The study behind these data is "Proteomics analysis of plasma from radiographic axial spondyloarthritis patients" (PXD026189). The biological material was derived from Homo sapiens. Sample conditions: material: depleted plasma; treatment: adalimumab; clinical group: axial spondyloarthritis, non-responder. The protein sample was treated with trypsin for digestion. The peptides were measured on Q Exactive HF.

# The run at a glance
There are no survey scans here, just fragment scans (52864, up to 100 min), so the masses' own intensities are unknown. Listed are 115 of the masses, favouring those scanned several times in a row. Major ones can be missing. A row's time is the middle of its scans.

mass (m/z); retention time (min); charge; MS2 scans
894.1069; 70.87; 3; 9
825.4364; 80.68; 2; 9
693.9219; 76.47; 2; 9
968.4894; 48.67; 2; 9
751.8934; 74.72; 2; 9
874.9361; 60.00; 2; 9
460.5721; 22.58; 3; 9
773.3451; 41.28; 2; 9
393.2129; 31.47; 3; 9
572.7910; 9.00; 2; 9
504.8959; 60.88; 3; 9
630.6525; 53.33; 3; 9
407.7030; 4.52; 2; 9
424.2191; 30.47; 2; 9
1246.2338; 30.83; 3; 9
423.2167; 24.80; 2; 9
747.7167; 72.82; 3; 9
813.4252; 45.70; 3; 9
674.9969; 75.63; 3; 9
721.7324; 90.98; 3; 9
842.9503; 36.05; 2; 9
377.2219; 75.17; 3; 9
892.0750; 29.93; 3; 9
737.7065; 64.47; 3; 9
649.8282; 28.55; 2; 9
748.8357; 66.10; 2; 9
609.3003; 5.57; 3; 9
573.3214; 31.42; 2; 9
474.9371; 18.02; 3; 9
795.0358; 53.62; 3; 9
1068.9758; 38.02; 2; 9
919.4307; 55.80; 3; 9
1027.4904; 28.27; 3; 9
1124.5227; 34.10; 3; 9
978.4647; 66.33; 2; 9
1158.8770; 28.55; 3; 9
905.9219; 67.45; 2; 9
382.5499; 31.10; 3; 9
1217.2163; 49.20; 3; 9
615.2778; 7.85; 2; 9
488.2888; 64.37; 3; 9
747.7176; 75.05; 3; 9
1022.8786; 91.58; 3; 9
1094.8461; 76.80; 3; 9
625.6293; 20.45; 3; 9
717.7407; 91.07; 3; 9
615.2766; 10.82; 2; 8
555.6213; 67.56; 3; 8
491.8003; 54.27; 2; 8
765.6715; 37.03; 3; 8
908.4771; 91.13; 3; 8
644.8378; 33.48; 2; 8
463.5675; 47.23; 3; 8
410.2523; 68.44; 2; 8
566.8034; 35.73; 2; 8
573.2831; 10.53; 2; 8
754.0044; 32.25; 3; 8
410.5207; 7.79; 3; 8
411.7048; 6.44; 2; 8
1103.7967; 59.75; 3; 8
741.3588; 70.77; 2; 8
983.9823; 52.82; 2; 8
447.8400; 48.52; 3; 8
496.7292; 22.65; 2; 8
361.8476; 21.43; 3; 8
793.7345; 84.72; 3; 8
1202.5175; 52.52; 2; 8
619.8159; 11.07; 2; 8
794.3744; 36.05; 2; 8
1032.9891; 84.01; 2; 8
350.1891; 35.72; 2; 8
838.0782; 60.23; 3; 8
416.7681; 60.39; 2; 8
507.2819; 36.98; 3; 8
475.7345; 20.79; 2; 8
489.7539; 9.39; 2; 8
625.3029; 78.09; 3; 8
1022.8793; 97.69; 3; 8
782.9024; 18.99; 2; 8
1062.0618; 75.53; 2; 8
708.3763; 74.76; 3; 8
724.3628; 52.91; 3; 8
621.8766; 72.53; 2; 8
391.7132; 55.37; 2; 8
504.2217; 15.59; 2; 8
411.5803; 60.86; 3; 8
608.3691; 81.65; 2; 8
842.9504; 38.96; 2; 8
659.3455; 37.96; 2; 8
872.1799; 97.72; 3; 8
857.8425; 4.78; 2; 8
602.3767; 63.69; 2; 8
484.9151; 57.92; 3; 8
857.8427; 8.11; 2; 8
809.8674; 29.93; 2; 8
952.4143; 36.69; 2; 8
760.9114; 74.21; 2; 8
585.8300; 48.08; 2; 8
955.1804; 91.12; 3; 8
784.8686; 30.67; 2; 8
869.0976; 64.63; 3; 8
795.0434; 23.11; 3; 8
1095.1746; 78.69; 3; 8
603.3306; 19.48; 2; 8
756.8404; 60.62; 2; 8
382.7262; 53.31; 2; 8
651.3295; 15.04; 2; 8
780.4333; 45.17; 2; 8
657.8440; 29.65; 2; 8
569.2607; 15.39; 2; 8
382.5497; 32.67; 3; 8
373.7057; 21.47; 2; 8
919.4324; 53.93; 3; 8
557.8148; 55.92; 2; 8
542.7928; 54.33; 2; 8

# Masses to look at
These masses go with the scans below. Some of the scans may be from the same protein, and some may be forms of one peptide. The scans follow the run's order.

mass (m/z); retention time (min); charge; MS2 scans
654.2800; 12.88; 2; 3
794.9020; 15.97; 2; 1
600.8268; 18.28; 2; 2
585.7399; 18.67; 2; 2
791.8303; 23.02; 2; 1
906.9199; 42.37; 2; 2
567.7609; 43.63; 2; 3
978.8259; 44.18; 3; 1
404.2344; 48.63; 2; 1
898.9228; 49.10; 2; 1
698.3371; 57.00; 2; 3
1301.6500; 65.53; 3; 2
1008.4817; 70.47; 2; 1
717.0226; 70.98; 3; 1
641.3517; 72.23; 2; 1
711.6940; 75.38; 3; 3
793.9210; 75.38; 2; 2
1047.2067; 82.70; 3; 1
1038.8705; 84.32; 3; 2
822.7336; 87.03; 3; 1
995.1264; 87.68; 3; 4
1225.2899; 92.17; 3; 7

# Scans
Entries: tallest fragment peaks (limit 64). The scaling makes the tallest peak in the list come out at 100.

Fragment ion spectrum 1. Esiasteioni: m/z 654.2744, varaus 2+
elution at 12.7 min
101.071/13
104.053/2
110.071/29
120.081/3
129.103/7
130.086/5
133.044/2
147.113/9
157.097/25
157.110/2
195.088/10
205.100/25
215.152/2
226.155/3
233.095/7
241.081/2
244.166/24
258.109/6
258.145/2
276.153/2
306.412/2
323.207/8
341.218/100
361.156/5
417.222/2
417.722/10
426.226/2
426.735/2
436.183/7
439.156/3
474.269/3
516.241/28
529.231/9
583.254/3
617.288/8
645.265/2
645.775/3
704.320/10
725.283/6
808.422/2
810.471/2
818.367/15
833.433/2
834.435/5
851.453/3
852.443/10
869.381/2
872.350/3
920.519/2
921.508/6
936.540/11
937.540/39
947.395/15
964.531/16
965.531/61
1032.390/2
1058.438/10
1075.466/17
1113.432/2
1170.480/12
Annotated peaks: y1 147.113, y2 276.153, y3 436.183, y4 583.254, y7 869.381, y9 1113.432, y10 1170.480, b2 195.088, b4 439.156, b7 725.283, b8 872.350, b9 1032.390, y1-H2O 129.103, y1-NH3 130.086, y2-H2O 258.145, precursor-H2O++ 645.265, imm Q 101.071, imm H 110.071, imm F 120.081, imm C(cam) 133.044
Peptide call: HGEDSQAFC[+57.0215]EK (prob. 0.90)
Protein: Alpha-2-macroglobulin (A2M, P01023)

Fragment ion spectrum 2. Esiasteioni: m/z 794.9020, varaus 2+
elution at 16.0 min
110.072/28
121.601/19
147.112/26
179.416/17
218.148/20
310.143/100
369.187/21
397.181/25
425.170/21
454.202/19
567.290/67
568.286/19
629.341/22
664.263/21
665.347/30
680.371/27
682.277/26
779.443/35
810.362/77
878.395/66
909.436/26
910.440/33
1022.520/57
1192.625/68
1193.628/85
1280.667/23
Annotated peaks: y1 147.112, y2 310.143, y3 425.170, y5 682.277, y6 810.362, y7 909.436, y8 1022.520, y10 1192.625, y11++ 665.347, b4 397.181, b5 454.202, b6 567.290, b7 680.371, b8 779.443, y5-H2O 664.263, a4 369.187, imm H 110.072, y10 iso1 1193.628
Peptide call: TGTHGLLVKQEDM[+31.9898]K (prob. 0.90)
Protein: Alpha-2-macroglobulin (A2M, P01023)

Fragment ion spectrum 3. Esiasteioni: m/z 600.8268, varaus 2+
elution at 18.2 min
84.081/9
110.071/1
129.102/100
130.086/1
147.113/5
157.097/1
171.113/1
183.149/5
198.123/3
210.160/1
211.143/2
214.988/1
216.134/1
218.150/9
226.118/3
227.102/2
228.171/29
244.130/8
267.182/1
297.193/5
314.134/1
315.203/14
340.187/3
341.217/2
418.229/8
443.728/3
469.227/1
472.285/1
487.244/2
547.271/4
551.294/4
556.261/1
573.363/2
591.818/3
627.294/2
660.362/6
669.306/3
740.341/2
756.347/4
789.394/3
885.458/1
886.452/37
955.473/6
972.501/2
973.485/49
Annotated peaks: y1 147.113, y2 218.150, y4 418.229, y5 547.271, y6 660.362, y7 789.394, y8 886.452, y8++ 443.728, y9 973.485, y9++ 487.244, y10++ 551.294, b2 228.171, b3 315.203, y1-H2O 129.102, y1-NH3 130.086, y9-H2O 955.473, b2-H2O 210.160, b2-NH3 211.143, b3-H2O 297.193, precursor-H2O++ 591.818, internal KS-H2O 198.123, internal KS 216.134, internal PE 227.102, internal SPE 314.134, internal PEL 340.187, internal PELQ[+0.9840] 469.227, internal PELQ[+0.9840]AE 669.306, imm K-NH3 84.081
Peptide call: VKSPELQ[+0.9840]AEAK (prob. 0.99)
Protein: Apolipoprotein A-II (APOA2, P02652)

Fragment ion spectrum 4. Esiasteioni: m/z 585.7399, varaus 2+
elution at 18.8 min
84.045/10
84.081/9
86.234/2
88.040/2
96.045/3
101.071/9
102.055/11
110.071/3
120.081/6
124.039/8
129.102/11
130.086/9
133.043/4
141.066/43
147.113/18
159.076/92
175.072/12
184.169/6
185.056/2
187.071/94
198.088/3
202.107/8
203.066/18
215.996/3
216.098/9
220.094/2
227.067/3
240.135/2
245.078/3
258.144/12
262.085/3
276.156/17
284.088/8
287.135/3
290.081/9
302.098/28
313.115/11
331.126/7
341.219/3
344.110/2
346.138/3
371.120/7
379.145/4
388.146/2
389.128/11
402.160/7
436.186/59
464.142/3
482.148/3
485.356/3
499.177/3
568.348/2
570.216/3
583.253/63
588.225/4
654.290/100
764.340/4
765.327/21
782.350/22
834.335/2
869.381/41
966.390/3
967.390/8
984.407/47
Compared with scan 1, this peptide measures about 137.07 Da lighter. Recurring here: scan 1's y1, y2, y3, y4 and y7. Shifted by that mass: that scan's b7 to 588.225 (b6 here).
Annotated peaks: y1 147.113, y2 276.156, y3 436.186, y4 583.253, y5 654.290, y6 782.350, y7 869.381, y8 984.407, b2 187.071, b3 302.098, b4 389.128, b6 588.225, y1-H2O 129.102, y1-NH3 130.086, y2-H2O 258.144, y6-H2O 764.340, y6-NH3 765.327, y8-H2O 966.390, y8-NH3 967.390, b3-H2O 284.088, b4-H2O 371.120, b5-H2O 499.177, b6-H2O 570.216, a2 159.076, internal DS-CO 175.072, internal DS-H2O 185.056, internal SQ-H2O 198.088, internal DS 203.066, internal SQ 216.098, internal ED-H2O 227.067, internal ED 245.078, internal C[+57.0215]E-CO 262.085, internal SQA 287.135, internal C[+57.0215]E 290.081, internal DSQ-H2O 313.115, internal DSQ 331.126, internal AFC[+57.0215] 379.145, internal DSQA 402.160, imm E-H2O 84.045, imm K-NH3 84.081, imm D 88.040, imm Q 101.071, imm E 102.055, imm F 120.081, imm C(cam) 133.043
Peptide call: GEDSQAFC[+57.0215]EK (prob. 0.99)
Protein: Alpha-2-macroglobulin (A2M, P01023)

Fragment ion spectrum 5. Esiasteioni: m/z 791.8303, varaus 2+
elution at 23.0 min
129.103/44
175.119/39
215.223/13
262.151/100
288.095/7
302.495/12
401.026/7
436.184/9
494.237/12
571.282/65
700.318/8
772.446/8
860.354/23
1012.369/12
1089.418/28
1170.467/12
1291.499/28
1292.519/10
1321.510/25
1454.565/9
Annotated peaks: y1 175.119, y2 262.151, y5 571.282, y6 700.318, y7 860.354, y9 1089.418, y10 1291.499, y11 1454.565, b3 494.237, b7 1012.369, b10 1321.510
Peptide call: KYW[+15.9949]NDC[+57.0215]EPPDSR (prob. 0.90)
Protein: Histidine-rich glycoprotein (HRG, P04196)

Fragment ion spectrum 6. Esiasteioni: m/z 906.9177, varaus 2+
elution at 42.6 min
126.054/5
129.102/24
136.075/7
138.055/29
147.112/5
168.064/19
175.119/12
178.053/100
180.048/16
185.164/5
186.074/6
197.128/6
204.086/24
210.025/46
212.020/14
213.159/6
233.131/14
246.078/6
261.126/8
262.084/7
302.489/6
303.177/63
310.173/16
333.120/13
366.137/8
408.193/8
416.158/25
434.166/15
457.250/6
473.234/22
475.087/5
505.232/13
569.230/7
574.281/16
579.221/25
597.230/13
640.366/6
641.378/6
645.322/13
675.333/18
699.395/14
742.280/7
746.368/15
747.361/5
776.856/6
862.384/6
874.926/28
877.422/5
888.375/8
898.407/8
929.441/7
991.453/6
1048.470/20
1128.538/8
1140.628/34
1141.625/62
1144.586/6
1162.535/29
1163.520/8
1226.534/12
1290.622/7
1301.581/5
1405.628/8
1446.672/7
Annotated peaks: y1 175.119, y2 303.177, y4 505.232, y6 675.333, y7 746.368, y8 877.422, y9 991.453, y10 1048.470, y11 1162.535, y12 1290.622, y13 1405.628, y14++ 776.856, b2 261.126, b3 408.193, b2-CH4SO 197.128, b6-H2O 747.361, a2 233.131, precursor-NH3++ 898.407
Peptide call: M[+15.9949]LFDKNGNMAGISDQR (prob. 0.90)
Protein: Heparin cofactor 2 (SERPIND1, P05546)

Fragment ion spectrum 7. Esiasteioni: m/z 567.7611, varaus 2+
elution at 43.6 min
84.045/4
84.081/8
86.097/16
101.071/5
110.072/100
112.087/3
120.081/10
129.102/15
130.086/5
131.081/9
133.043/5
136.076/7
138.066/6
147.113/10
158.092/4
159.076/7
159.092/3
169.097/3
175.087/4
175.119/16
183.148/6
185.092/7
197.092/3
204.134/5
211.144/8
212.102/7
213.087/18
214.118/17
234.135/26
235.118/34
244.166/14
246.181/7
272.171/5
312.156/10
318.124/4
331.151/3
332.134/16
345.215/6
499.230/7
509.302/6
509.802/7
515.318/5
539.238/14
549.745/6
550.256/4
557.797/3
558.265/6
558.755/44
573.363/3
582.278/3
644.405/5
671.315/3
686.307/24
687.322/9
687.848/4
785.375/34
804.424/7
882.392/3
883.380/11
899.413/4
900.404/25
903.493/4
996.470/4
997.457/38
Annotated peaks: y1 175.119, y4 539.238, y5 686.307, y6 785.375, y7 900.404, y8 997.457, y8++ 499.230, b2 235.118, y1-NH3 158.092, y2-NH3 318.124, y7-NH3 883.380, b3-H2O 332.134, precursor-H2O++ 558.755, internal PN[+0.9840]-CO 185.092, internal PN[+0.9840] 213.087, internal PN[+0.9840]V 312.156, imm H 110.072, imm R-NH3 112.087, imm F 120.081, imm C(cam) 133.043
Peptide call: HPN[+0.9840]VFGFC[+57.0215]R (prob. 0.99)
Protein: Histidine-rich glycoprotein (HRG, P04196)

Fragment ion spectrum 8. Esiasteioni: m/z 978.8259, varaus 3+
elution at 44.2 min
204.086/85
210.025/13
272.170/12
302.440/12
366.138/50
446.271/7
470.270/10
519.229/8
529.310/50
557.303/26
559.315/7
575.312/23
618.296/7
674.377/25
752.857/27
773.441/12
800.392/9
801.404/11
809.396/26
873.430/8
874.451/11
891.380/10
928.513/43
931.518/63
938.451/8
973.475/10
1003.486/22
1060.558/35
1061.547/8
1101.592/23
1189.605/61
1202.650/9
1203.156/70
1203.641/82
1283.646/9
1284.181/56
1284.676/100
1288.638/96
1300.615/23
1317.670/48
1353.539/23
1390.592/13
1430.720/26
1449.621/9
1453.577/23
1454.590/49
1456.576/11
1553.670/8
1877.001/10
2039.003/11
Annotated peaks: y4 446.271, y5 575.312, y6 674.377, y7 773.441, y9 931.518, y10 1060.558, y11 1189.605, y12 1317.670, b7 938.451, b12++ 752.857, b13++ 809.396, b14++ 873.430, y5-H2O 557.303, y12-NH3 1300.615, b13-H2O++ 800.392
Peptide call: KEYEM[+15.9949]KLHTEAQIQEEGTVVELTGR (prob. 0.90)
Protein: Alpha-2-macroglobulin (A2M, P01023)

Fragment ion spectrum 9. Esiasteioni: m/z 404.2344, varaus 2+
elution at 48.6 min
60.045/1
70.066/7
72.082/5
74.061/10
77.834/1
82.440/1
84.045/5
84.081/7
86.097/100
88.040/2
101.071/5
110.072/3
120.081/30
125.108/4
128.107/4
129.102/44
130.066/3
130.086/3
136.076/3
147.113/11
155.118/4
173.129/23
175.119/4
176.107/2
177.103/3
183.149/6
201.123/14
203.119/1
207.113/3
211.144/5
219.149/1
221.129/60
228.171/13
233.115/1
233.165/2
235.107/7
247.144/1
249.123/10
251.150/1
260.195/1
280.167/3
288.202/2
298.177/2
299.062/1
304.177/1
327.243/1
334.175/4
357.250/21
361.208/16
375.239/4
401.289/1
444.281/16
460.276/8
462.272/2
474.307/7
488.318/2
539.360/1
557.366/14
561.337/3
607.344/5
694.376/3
Annotated peaks: y2 233.115, y3 361.208, y4 460.276, y5 607.344, y5++ 304.177, y6 694.376, b2 201.123, a2 173.129, internal SFV 334.175, internal FVK 375.239, internal SFVK 462.272, internal FVKV 474.307, imm S 60.045, imm V 72.082, imm K-NH3 84.081, imm L/I 86.097, imm D 88.040, imm F 120.081
Peptide call: LSFVKVD (prob. 0.70); else another sequence or form (prob. 0.30)
Protein: Alpha-2-macroglobulin (A2M, P01023), if the peptide is right

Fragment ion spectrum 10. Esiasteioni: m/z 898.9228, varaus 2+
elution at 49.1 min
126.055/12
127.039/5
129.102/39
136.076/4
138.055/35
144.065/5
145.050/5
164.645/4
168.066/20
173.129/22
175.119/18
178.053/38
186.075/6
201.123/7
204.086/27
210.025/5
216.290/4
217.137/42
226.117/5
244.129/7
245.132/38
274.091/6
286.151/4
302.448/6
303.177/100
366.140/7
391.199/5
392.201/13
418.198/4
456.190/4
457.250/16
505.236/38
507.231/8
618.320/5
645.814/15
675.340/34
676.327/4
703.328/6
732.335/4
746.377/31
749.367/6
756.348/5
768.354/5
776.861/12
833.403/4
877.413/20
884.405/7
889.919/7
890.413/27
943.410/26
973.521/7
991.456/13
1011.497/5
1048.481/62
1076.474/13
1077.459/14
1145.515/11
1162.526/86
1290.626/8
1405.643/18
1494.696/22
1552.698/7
Relative to scan 6, the neutral mass is about 15.99 Da lighter. The peaks in common include scan 6's y7, y8, y9, y10, y11, y12, y13 and y14++. Shifted by that mass: that scan's b2 to 245.132, b3 to 392.201.
Annotated peaks: y1 175.119, y2 303.177, y3 418.198, y4 505.236, y5 618.320, y6 675.340, y7 746.377, y8 877.413, y9 991.456, y10 1048.481, y11 1162.526, y12 1290.626, y12++ 645.814, y13 1405.643, y13++ 703.328, y14 1552.698, y14++ 776.861, y15++ 833.403, b2 245.132, b3 392.201, b4 507.231, b6 749.367, y2-NH3 286.151, y11-NH3 1145.515, y14-NH3++ 768.354, b6-NH3 732.335, a2 217.137, precursor-H2O++ 889.919, precursor-NH3++ 890.413, internal IS-CO 173.129, internal IS 201.123, internal DK 244.129, internal FDK 391.199
Peptide call: MLFDKNGNMAGISDQR (prob. 0.99)
Protein: Heparin cofactor 2 (SERPIND1, P05546)

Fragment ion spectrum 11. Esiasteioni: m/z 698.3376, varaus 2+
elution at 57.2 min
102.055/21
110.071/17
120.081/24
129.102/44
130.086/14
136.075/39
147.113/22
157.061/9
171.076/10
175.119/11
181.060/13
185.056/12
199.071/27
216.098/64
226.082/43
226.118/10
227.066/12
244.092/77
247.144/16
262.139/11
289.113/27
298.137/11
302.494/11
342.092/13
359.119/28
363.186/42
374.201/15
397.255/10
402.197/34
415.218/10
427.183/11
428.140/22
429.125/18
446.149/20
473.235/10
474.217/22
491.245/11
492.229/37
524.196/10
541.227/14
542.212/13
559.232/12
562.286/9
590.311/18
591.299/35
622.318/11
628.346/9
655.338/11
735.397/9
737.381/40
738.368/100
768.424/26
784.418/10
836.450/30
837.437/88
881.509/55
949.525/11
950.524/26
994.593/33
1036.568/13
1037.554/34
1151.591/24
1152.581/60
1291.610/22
Annotated peaks: y1 147.113, y2 262.139, y3 363.186, y4 492.229, y5 591.299, y6 738.368, y7 837.437, y8 950.524, y9 1037.554, y10 1152.581, b2 244.092, b3 359.119, b4 446.149, b5 559.232, y1-H2O 129.102, y1-NH3 130.086, y4-H2O 474.217, b2-H2O 226.082, b2-NH3 227.066, b3-NH3 342.092, b4-H2O 428.140, b4-NH3 429.125, b5-H2O 541.227, b5-NH3 542.212, a2 216.098, internal VF 247.144, internal DSLV 415.218, imm E 102.055, imm F 120.081
Peptide call: NEDSLVFVQ[+0.9840]TDK (prob. 0.85); else another sequence or form (prob. 0.15)
Protein: Alpha-2-macroglobulin (A2M, P01023)

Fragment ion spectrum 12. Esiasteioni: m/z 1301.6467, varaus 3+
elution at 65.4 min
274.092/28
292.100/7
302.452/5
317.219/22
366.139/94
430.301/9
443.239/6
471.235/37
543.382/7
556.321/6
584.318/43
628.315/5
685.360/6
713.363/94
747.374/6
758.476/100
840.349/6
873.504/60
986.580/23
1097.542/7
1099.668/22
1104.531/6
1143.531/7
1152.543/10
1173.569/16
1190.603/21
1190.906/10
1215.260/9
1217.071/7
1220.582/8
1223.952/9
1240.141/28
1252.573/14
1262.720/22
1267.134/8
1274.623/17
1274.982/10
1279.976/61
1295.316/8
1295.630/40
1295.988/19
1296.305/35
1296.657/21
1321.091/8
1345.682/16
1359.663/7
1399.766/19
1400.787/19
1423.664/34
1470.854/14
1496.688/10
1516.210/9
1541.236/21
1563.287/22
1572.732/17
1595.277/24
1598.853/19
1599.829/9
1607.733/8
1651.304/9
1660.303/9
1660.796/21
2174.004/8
Annotated peaks: y3 317.219, y4 430.301, y5 543.382, y8 758.476, y9 873.504, y10 986.580, y11 1099.668, y12 1262.720, y23++ 1240.141, y29++ 1595.277, b4 471.235, b5 584.318, b6 713.363, b12 1423.664, b20++ 1152.543, b27++ 1572.732, y29-CH4SO++ 1563.287, y30-NH3++ 1651.304, b12-CH4SO 1359.663, b20-H2O++ 1143.531, a4 443.239, a5 556.321, precursor-CH4SO+++ 1279.976, precursor-H2O+++ 1295.316, precursor-NH3+++ 1295.630
Peptide call: SFVHLEPM[+15.9949]SHELPC[+57.0215]GHTQTVQAHYILN[+0.9840]GGTLLGLK selected as M+1 (prob. 0.85); else another sequence or form (prob. 0.15)
Protein: Alpha-2-macroglobulin (A2M, P01023)

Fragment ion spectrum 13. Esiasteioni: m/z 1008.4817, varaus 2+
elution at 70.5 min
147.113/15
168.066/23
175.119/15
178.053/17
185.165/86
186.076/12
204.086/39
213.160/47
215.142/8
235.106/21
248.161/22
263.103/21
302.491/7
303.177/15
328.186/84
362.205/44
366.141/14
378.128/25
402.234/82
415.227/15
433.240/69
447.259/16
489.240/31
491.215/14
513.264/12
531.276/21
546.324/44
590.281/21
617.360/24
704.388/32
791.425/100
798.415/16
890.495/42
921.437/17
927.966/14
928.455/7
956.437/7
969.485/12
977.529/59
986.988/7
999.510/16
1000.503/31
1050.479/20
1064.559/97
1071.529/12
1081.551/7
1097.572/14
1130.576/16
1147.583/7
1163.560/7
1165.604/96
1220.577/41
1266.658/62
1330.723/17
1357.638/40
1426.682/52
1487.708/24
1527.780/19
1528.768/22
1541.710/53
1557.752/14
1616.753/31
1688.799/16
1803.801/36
Annotated peaks: y1 147.113, y2 248.161, y3 362.205, y4 433.240, y5 546.324, y6 617.360, y7 704.388, y8 791.425, y9 890.495, y10 977.529, y11 1064.559, y12 1165.604, y13 1266.658, y14 1426.682, y15 1541.710, y17 1803.801, b2 213.160, b3 328.186, b5 590.281, y4-H2O 415.227, a2 185.165, internal DF-CO 235.106, internal DF 263.103, internal DFN[+0.9840] 378.128, internal IDFN[+0.9840] 491.215
Peptide call: VIDFN[+0.9840]C[+57.0215]TTSSVSSALANTK (prob. 0.99)
Protein: Histidine-rich glycoprotein (HRG, P04196)

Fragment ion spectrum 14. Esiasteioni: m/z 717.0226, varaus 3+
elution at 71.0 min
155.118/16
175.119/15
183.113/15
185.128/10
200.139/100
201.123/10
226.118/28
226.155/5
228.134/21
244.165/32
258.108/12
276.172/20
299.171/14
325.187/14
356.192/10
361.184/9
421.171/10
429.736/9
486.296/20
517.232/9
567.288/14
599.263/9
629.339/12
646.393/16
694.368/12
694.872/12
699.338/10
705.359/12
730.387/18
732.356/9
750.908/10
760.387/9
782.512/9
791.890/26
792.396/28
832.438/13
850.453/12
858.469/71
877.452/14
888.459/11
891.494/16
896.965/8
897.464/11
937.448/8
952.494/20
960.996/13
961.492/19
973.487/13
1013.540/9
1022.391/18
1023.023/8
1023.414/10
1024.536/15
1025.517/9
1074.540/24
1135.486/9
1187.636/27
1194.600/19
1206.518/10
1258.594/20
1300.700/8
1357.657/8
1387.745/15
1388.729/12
Annotated peaks: y2 244.165, y5 629.339, y6 730.387, y7 877.452, y8 1024.536, y10 1258.594, y11 1357.657, y13++ 791.890, y16++ 937.448, b2 276.172, b5 567.288, b7 792.396, y2-H2O 226.155, b9-NH3 961.492, internal PQV 325.187
Peptide call: FKSGFPQVSM[+15.9949]FFTHTFPK (prob. 0.99)
Protein: Histidine-rich glycoprotein (HRG, P04196)
Likely interfering peptide: NIQEYLSILTDPDGKGKEK (3+, m/z 716.71): b2 228.134, b3 356.192, y8 858.469, y9 973.487, y10 1074.540, y12 1300.700, y13 1387.745

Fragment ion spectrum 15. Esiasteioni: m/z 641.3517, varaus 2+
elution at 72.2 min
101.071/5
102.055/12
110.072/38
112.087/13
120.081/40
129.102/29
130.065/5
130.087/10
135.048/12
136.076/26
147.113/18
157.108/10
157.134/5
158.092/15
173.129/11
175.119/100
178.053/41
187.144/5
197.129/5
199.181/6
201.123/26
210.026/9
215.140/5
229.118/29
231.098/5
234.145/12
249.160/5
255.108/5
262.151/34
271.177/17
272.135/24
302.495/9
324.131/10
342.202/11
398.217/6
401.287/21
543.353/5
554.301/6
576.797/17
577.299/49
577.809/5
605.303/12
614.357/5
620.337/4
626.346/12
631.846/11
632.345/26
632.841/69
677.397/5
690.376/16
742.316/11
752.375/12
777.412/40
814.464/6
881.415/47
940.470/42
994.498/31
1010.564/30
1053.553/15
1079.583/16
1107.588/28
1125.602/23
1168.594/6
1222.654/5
Annotated peaks: y1 175.119, y3 401.287, y5 677.397, y8 1010.564, y9 1125.602, b2 272.135, b5 605.303, b6 752.375, b7 881.415, b8 994.498, b9 1107.588, b9++ 554.301, y1-H2O 157.108, y1-NH3 158.092, y2-NH3 271.177, b2-NH3 255.108, a9 1079.583, precursor-H2O++ 632.345, precursor-NH3++ 632.841, imm R-NH3 112.087, imm F 120.081, imm Y 136.076
Peptide call: RDGYLFQ[+0.9840]LLR (prob. 0.99)
Protein: Histidine-rich glycoprotein (HRG, P04196)

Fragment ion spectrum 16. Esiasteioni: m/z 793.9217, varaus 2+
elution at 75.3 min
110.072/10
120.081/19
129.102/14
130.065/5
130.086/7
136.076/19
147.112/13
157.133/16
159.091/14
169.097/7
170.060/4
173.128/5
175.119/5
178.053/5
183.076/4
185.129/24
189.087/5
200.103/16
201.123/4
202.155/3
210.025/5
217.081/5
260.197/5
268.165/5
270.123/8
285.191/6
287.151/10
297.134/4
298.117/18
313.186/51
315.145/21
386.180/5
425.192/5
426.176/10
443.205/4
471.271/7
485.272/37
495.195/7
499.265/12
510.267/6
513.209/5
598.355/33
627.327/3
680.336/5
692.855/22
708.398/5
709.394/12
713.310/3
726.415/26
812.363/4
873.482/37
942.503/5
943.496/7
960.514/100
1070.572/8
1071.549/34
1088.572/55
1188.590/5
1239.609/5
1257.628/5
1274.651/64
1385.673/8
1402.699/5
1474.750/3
Annotated peaks: y1 147.112, y2 260.197, y5 485.272, y6 598.355, y7 726.415, y8 873.482, y9 960.514, y10 1088.572, y11 1274.651, y12 1402.699, b2 185.129, b3 313.186, b4 499.265, b5 627.327, y1-H2O 129.102, y1-NH3 130.086, y7-H2O 708.398, y7-NH3 709.394, y9-H2O 942.503, y9-NH3 943.496, y10-NH3 1071.549, y11-NH3 1257.628, y12-NH3 1385.673, y12-H2O++ 692.855, a2 157.133, a3 285.191, a4 471.271, internal AQ 200.103, internal QW-CO 287.151, internal QW 315.145, internal AQW 386.180, internal QWQ 443.205, imm F 120.081, imm W 159.091
Peptide call: IAQWQSFQLE[-18.0106]GGLK (prob. 0.85); else another sequence or form (prob. 0.15)
Protein: Alpha-2-macroglobulin (A2M, P01023)

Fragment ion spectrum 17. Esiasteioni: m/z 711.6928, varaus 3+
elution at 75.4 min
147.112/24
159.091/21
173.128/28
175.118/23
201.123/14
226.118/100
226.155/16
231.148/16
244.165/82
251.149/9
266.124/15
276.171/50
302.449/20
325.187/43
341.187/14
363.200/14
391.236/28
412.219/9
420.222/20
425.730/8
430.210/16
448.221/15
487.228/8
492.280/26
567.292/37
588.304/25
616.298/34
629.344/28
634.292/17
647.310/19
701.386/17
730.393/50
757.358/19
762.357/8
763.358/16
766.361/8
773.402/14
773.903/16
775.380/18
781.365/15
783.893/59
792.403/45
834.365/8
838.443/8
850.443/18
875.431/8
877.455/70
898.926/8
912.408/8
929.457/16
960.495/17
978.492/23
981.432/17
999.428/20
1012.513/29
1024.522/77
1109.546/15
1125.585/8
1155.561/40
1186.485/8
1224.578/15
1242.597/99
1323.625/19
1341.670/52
Against scan 14, the neutral mass is about 15.99 Da lighter. Recurring here: scan 14's b2, b5, b7, y2, y5, y6, y7 and y8. Moved by the same mass, divided by the ion's charge: scan 14's y10 to 1242.597, y11 to 1341.670, y13++ to 783.893, y16++ to 929.457.
Annotated peaks: y1 147.112, y2 244.165, y3 391.236, y4 492.280, y5 629.344, y6 730.393, y7 877.455, y8 1024.522, y9 1155.561, y10 1242.597, y11 1341.670, y13++ 783.893, y16++ 929.457, b2 276.171, b3 363.200, b4 420.222, b5 567.292, b7 792.403, b9 978.492, b10 1109.546, y2-H2O 226.155, y10-H2O 1224.578, b6-NH3 647.310, b7-NH3 775.380, b9-H2O 960.495, internal PQ 226.118, internal PQV 325.187, internal PQVS 412.219, internal GFPQ 430.210, internal FTHT 487.228
Peptide call: FKSGFPQVSMFFTHTFPK (prob. 0.99)
Protein: Histidine-rich glycoprotein (HRG, P04196)

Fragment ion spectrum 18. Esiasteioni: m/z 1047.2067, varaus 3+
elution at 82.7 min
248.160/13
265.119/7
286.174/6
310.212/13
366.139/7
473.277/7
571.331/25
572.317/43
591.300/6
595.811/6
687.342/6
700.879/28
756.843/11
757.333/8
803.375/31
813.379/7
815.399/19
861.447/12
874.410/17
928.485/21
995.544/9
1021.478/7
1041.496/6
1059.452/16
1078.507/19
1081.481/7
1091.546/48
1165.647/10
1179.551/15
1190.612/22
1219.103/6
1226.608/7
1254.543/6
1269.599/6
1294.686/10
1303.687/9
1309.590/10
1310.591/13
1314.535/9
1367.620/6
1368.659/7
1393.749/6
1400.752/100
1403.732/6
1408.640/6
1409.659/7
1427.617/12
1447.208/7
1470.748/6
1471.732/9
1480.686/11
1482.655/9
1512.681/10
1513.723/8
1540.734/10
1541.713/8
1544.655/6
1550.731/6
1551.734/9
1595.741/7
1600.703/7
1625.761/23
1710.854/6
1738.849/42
Annotated peaks: y5 572.317, y6 687.342, y7 815.399, y8 928.485, y9 1091.546, y10 1190.612, y10++ 595.811, y11 1303.687, y12 1400.752, y12++ 700.879, y25++ 1470.748, b3 286.174, b9 1059.452, b11 1269.599, b13 1512.681, b13++ 756.843, b14 1625.761, b14++ 813.379, b15 1738.849, a15 1710.854, internal PLV 310.212, internal PLVY 473.277
Peptide call: VVSMDENFHPLNELIPLVYIQDPKGN[+0.9840]R selected as M+1 (prob. 0.80); else another sequence or form (prob. 0.20)
Protein: Alpha-2-macroglobulin (A2M, P01023), if the peptide is right

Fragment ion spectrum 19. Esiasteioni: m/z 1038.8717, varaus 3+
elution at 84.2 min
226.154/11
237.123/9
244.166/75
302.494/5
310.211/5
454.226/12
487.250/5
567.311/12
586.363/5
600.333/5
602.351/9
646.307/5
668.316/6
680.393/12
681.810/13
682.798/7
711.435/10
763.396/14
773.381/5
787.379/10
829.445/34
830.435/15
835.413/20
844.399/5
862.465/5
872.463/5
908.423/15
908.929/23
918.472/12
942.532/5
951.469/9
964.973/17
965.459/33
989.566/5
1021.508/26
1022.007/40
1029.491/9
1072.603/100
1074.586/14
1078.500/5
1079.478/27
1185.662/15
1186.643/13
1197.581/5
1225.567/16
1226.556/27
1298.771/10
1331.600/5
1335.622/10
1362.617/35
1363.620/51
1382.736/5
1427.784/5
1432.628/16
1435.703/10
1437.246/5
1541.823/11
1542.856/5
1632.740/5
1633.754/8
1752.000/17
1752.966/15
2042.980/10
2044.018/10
Annotated peaks: y2 244.166, y4 487.250, y5 600.333, y6 763.396, y7 862.465, y9 1072.603, y11 1298.771, y13 1542.856, y15 1752.966, b7 835.413, b9 1078.500, b10 1225.567, b11 1362.617, b11++ 681.810, b14++ 844.399, b15++ 908.929, b16++ 965.459, b17 2042.980, b17++ 1022.007, y2-H2O 226.154, internal PLV 310.211, internal IQDP 454.226, internal PLVYI 586.363, b11 iso1 1363.620
Peptide call: FRVVSMDENFHPLN[+0.9840]ELIPLVYIQDPK (prob. 0.65); else FRVVSMDEN[+0.9840]FHPLNELIPLVYIQDPK (prob. 0.25)
The peaks do not settle the modification site.
Protein: Alpha-2-macroglobulin (A2M, P01023)

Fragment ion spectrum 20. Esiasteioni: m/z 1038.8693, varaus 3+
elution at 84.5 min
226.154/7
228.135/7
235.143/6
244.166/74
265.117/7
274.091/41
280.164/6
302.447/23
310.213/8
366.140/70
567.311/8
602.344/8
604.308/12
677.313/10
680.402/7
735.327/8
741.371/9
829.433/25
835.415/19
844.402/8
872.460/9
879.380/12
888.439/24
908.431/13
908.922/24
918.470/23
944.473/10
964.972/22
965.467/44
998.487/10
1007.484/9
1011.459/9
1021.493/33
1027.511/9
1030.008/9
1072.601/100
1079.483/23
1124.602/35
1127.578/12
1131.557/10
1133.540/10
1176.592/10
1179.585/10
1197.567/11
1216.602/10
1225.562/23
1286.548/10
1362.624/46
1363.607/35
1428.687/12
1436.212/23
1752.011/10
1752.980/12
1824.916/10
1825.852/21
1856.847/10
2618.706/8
Annotated peaks: y2 244.166, y9 1072.601, y15 1752.980, b7 835.415, b10 1225.562, b11 1362.624, b14++ 844.402, b15++ 908.922, b16++ 965.467, b20++ 1176.592, b24++ 1436.212, y2-H2O 226.154, a10 1197.567, internal PLV 310.213
Peptide call: FRVVSMDENFHPLN[+0.9840]ELIPLVYIQDPK (prob. 0.75); else FRVVSMDEN[+0.9840]FHPLNELIPLVYIQDPK (prob. 0.10); else another sequence or form (prob. 0.15)
The peaks do not settle the modification site.
Protein: Alpha-2-macroglobulin (A2M, P01023)

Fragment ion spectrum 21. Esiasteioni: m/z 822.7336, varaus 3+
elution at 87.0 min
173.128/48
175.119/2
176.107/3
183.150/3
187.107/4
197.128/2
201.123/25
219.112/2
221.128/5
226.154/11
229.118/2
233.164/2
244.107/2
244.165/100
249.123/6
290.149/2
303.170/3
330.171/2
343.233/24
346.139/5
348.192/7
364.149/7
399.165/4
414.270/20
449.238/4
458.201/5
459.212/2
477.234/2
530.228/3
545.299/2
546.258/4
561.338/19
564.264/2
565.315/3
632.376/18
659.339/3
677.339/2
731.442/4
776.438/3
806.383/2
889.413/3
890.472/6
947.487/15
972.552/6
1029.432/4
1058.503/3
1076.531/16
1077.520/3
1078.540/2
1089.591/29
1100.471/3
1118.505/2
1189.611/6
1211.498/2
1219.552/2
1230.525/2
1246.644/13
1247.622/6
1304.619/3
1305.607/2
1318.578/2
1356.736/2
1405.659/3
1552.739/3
Annotated peaks: y2 244.165, y3 343.233, y4 414.270, y5 561.338, y6 632.376, y7 731.442, b2 201.123, b3 348.192, b4 449.238, b5 564.264, b7 806.383, y2-H2O 226.154, b5-H2O 546.258, b6-H2O 659.339, a2 173.128, internal VP 197.128, internal AF 219.112, internal FT-CO 221.128, internal DL 229.118, internal FT 249.123, internal AFA 290.149, internal FTD-H2O 346.139, internal FTD 364.149, internal LFTD 477.234
Peptide call: SLFTDLEAENDVLHC[+47.9847]VAFAVPK (prob. 0.80); else another sequence or form (prob. 0.20)
Protein: Alpha-2-macroglobulin (A2M, P01023), if the peptide is right

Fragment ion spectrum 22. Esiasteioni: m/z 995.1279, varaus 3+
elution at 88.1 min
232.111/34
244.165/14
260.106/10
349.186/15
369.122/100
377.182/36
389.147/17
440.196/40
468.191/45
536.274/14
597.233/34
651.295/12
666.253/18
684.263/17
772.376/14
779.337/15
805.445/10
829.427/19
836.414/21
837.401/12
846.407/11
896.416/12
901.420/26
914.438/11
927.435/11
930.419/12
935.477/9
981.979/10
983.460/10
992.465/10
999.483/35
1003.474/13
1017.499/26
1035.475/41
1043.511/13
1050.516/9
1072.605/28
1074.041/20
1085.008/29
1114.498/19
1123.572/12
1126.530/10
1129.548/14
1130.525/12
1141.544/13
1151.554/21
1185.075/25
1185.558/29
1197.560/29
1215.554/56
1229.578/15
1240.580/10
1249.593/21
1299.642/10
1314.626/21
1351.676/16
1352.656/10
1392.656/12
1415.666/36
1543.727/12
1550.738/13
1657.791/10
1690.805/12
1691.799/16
Annotated peaks: y4 536.274, y5 651.295, y7 836.414, y8 999.483, y9 1114.498, y10 1215.554, y11 1314.626, y12 1415.666, y13 1543.727, y13++ 772.376, y14 1690.805, y15++ 927.435, y17++ 1035.475, y18++ 1085.008, y19++ 1141.544, y20++ 1185.075, y21++ 1249.593, b8 914.438, b10 1130.525, y9-CH4SO 1050.516, y10-CH4SO 1151.554, y10-H2O 1197.560, y12-CH4SO 1351.676, y14-NH3++ 837.401, y17-CH4SO++ 1003.474, y21-H2O++ 1240.580, b3-H2O 369.122, b4-H2O 468.191, b5-H2O 597.233, b6-H2O 684.263, b8-H2O 896.416, b9-H2O 983.460, internal C[+57.0215]V-CO 232.111, internal C[+57.0215]V 260.106, internal YGK 349.186, internal FQT 377.182, internal C[+57.0215]VE 389.147, y14 iso1 1691.799
Peptide call: EPC[+57.0215]VESLVSQ[+0.9840]YFQTVTDYGKDLM[+15.9949]EK (prob. 0.95)
Protein: Apolipoprotein A-II (APOA2, P02652)

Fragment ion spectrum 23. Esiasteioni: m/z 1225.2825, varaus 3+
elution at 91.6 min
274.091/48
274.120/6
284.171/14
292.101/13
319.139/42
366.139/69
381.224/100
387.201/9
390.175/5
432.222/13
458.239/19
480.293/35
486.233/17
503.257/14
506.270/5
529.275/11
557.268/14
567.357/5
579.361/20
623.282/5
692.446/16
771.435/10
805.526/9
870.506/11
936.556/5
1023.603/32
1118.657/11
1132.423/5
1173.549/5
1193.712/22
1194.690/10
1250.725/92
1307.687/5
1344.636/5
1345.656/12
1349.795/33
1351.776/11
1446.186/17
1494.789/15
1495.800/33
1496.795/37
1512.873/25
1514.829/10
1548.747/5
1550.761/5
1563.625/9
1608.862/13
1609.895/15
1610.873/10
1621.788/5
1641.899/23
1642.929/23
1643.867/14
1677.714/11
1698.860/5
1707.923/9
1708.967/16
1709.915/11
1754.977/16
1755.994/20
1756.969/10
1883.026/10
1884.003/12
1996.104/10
Annotated peaks: y2 284.171, y3 381.224, y4 480.293, y5 579.361, y6 692.446, y7 805.526, y8 936.556, y9 1023.603, y11 1193.712, y12 1250.725, y13 1349.795, y14 1512.873, y15 1641.899, y16 1754.977, y17 1884.003, b3 319.139, b4 432.222, b5 503.257, b11 1173.549, b14 1563.625, y10-H2O 1118.657, b5-NH3 486.233, b6-NH3 557.268, y16 iso1 1755.994
Peptide call: GNFLAANDQELDC[+57.0215]DILQ[+0.9840]LEYVGGISMLIVVPHK selected as M+1 (prob. 0.60); else GNFLAANDQ[+0.9840]ELDC[+57.0215]DILQLEYVGGISMLIVVPHK selected as M+1 (prob. 0.10); else another sequence or form (prob. 0.30)
Protein: Heparin cofactor 2 (SERPIND1, P05546), if the peptide is right

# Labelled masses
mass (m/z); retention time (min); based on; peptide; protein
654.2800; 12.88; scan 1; HGEDSQAFC[+57.0215]EK; A2M
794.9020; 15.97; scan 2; TGTHGLLVKQEDM[+31.9898]K; A2M
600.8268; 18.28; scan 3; VKSPELQ[+0.9840]AEAK; APOA2
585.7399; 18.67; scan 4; GEDSQAFC[+57.0215]EK; A2M
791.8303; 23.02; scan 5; KYW[+15.9949]NDC[+57.0215]EPPDSR; HRG
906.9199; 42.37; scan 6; M[+15.9949]LFDKNGNMAGISDQR; SERPIND1
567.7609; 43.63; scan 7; HPN[+0.9840]VFGFC[+57.0215]R; HRG
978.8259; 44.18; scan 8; KEYEM[+15.9949]KLHTEAQIQEEGTVVELTGR; A2M
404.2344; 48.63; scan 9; LSFVKVD (uncertain); A2M, if the peptide is right
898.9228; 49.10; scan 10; MLFDKNGNMAGISDQR; SERPIND1
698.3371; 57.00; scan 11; NEDSLVFVQ[+0.9840]TDK; A2M
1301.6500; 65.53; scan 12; SFVHLEPM[+15.9949]SHELPC[+57.0215]GHTQTVQAHYILN[+0.9840]GGTLLGLK selected as M+1; A2M
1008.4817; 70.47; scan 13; VIDFN[+0.9840]C[+57.0215]TTSSVSSALANTK; HRG
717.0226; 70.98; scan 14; FKSGFPQVSM[+15.9949]FFTHTFPK; HRG
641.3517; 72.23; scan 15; RDGYLFQ[+0.9840]LLR; HRG
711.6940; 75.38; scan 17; FKSGFPQVSMFFTHTFPK; HRG
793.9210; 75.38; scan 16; IAQWQSFQLE[-18.0106]GGLK; A2M
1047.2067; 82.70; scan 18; VVSMDENFHPLNELIPLVYIQDPKGN[+0.9840]R selected as M+1 (uncertain); A2M, if the peptide is right
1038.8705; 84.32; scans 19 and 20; FRVVSMDENFHPLN[+0.9840]ELIPLVYIQDPK (site uncertain); A2M
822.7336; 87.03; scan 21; SLFTDLEAENDVLHC[+47.9847]VAFAVPK (uncertain); A2M, if the peptide is right
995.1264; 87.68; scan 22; EPC[+57.0215]VESLVSQ[+0.9840]YFQTVTDYGKDLM[+15.9949]EK; APOA2
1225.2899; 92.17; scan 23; GNFLAANDQELDC[+57.0215]DILQ[+0.9840]LEYVGGISMLIVVPHK selected as M+1 (uncertain); SERPIND1, if the peptide is right

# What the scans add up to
- Scans 1, 2, 4, 8, 11, 12, 16, 19 and 20: 8 peptides of Alpha-2-macroglobulin (A2M, P01023). These scans cover residues 124-135, 146-171, 175-188, 279-289, 314-338, 457-491 and 508-521 of its 1474 residues. Scans 9, 18 and 21 may belong here too.
- Scans 3 and 22: 2 peptides of Apolipoprotein A-II (APOA2, P02652). These scans cover residues 27-62 of its 100 residues.
- Scans 5, 7, 13, 14, 15 and 17: 5 peptides of Histidine-rich glycoprotein (HRG, P04196). These scans cover residues 43-52, 84-95, 121-139, 211-219 and 508-525 of its 525 residues.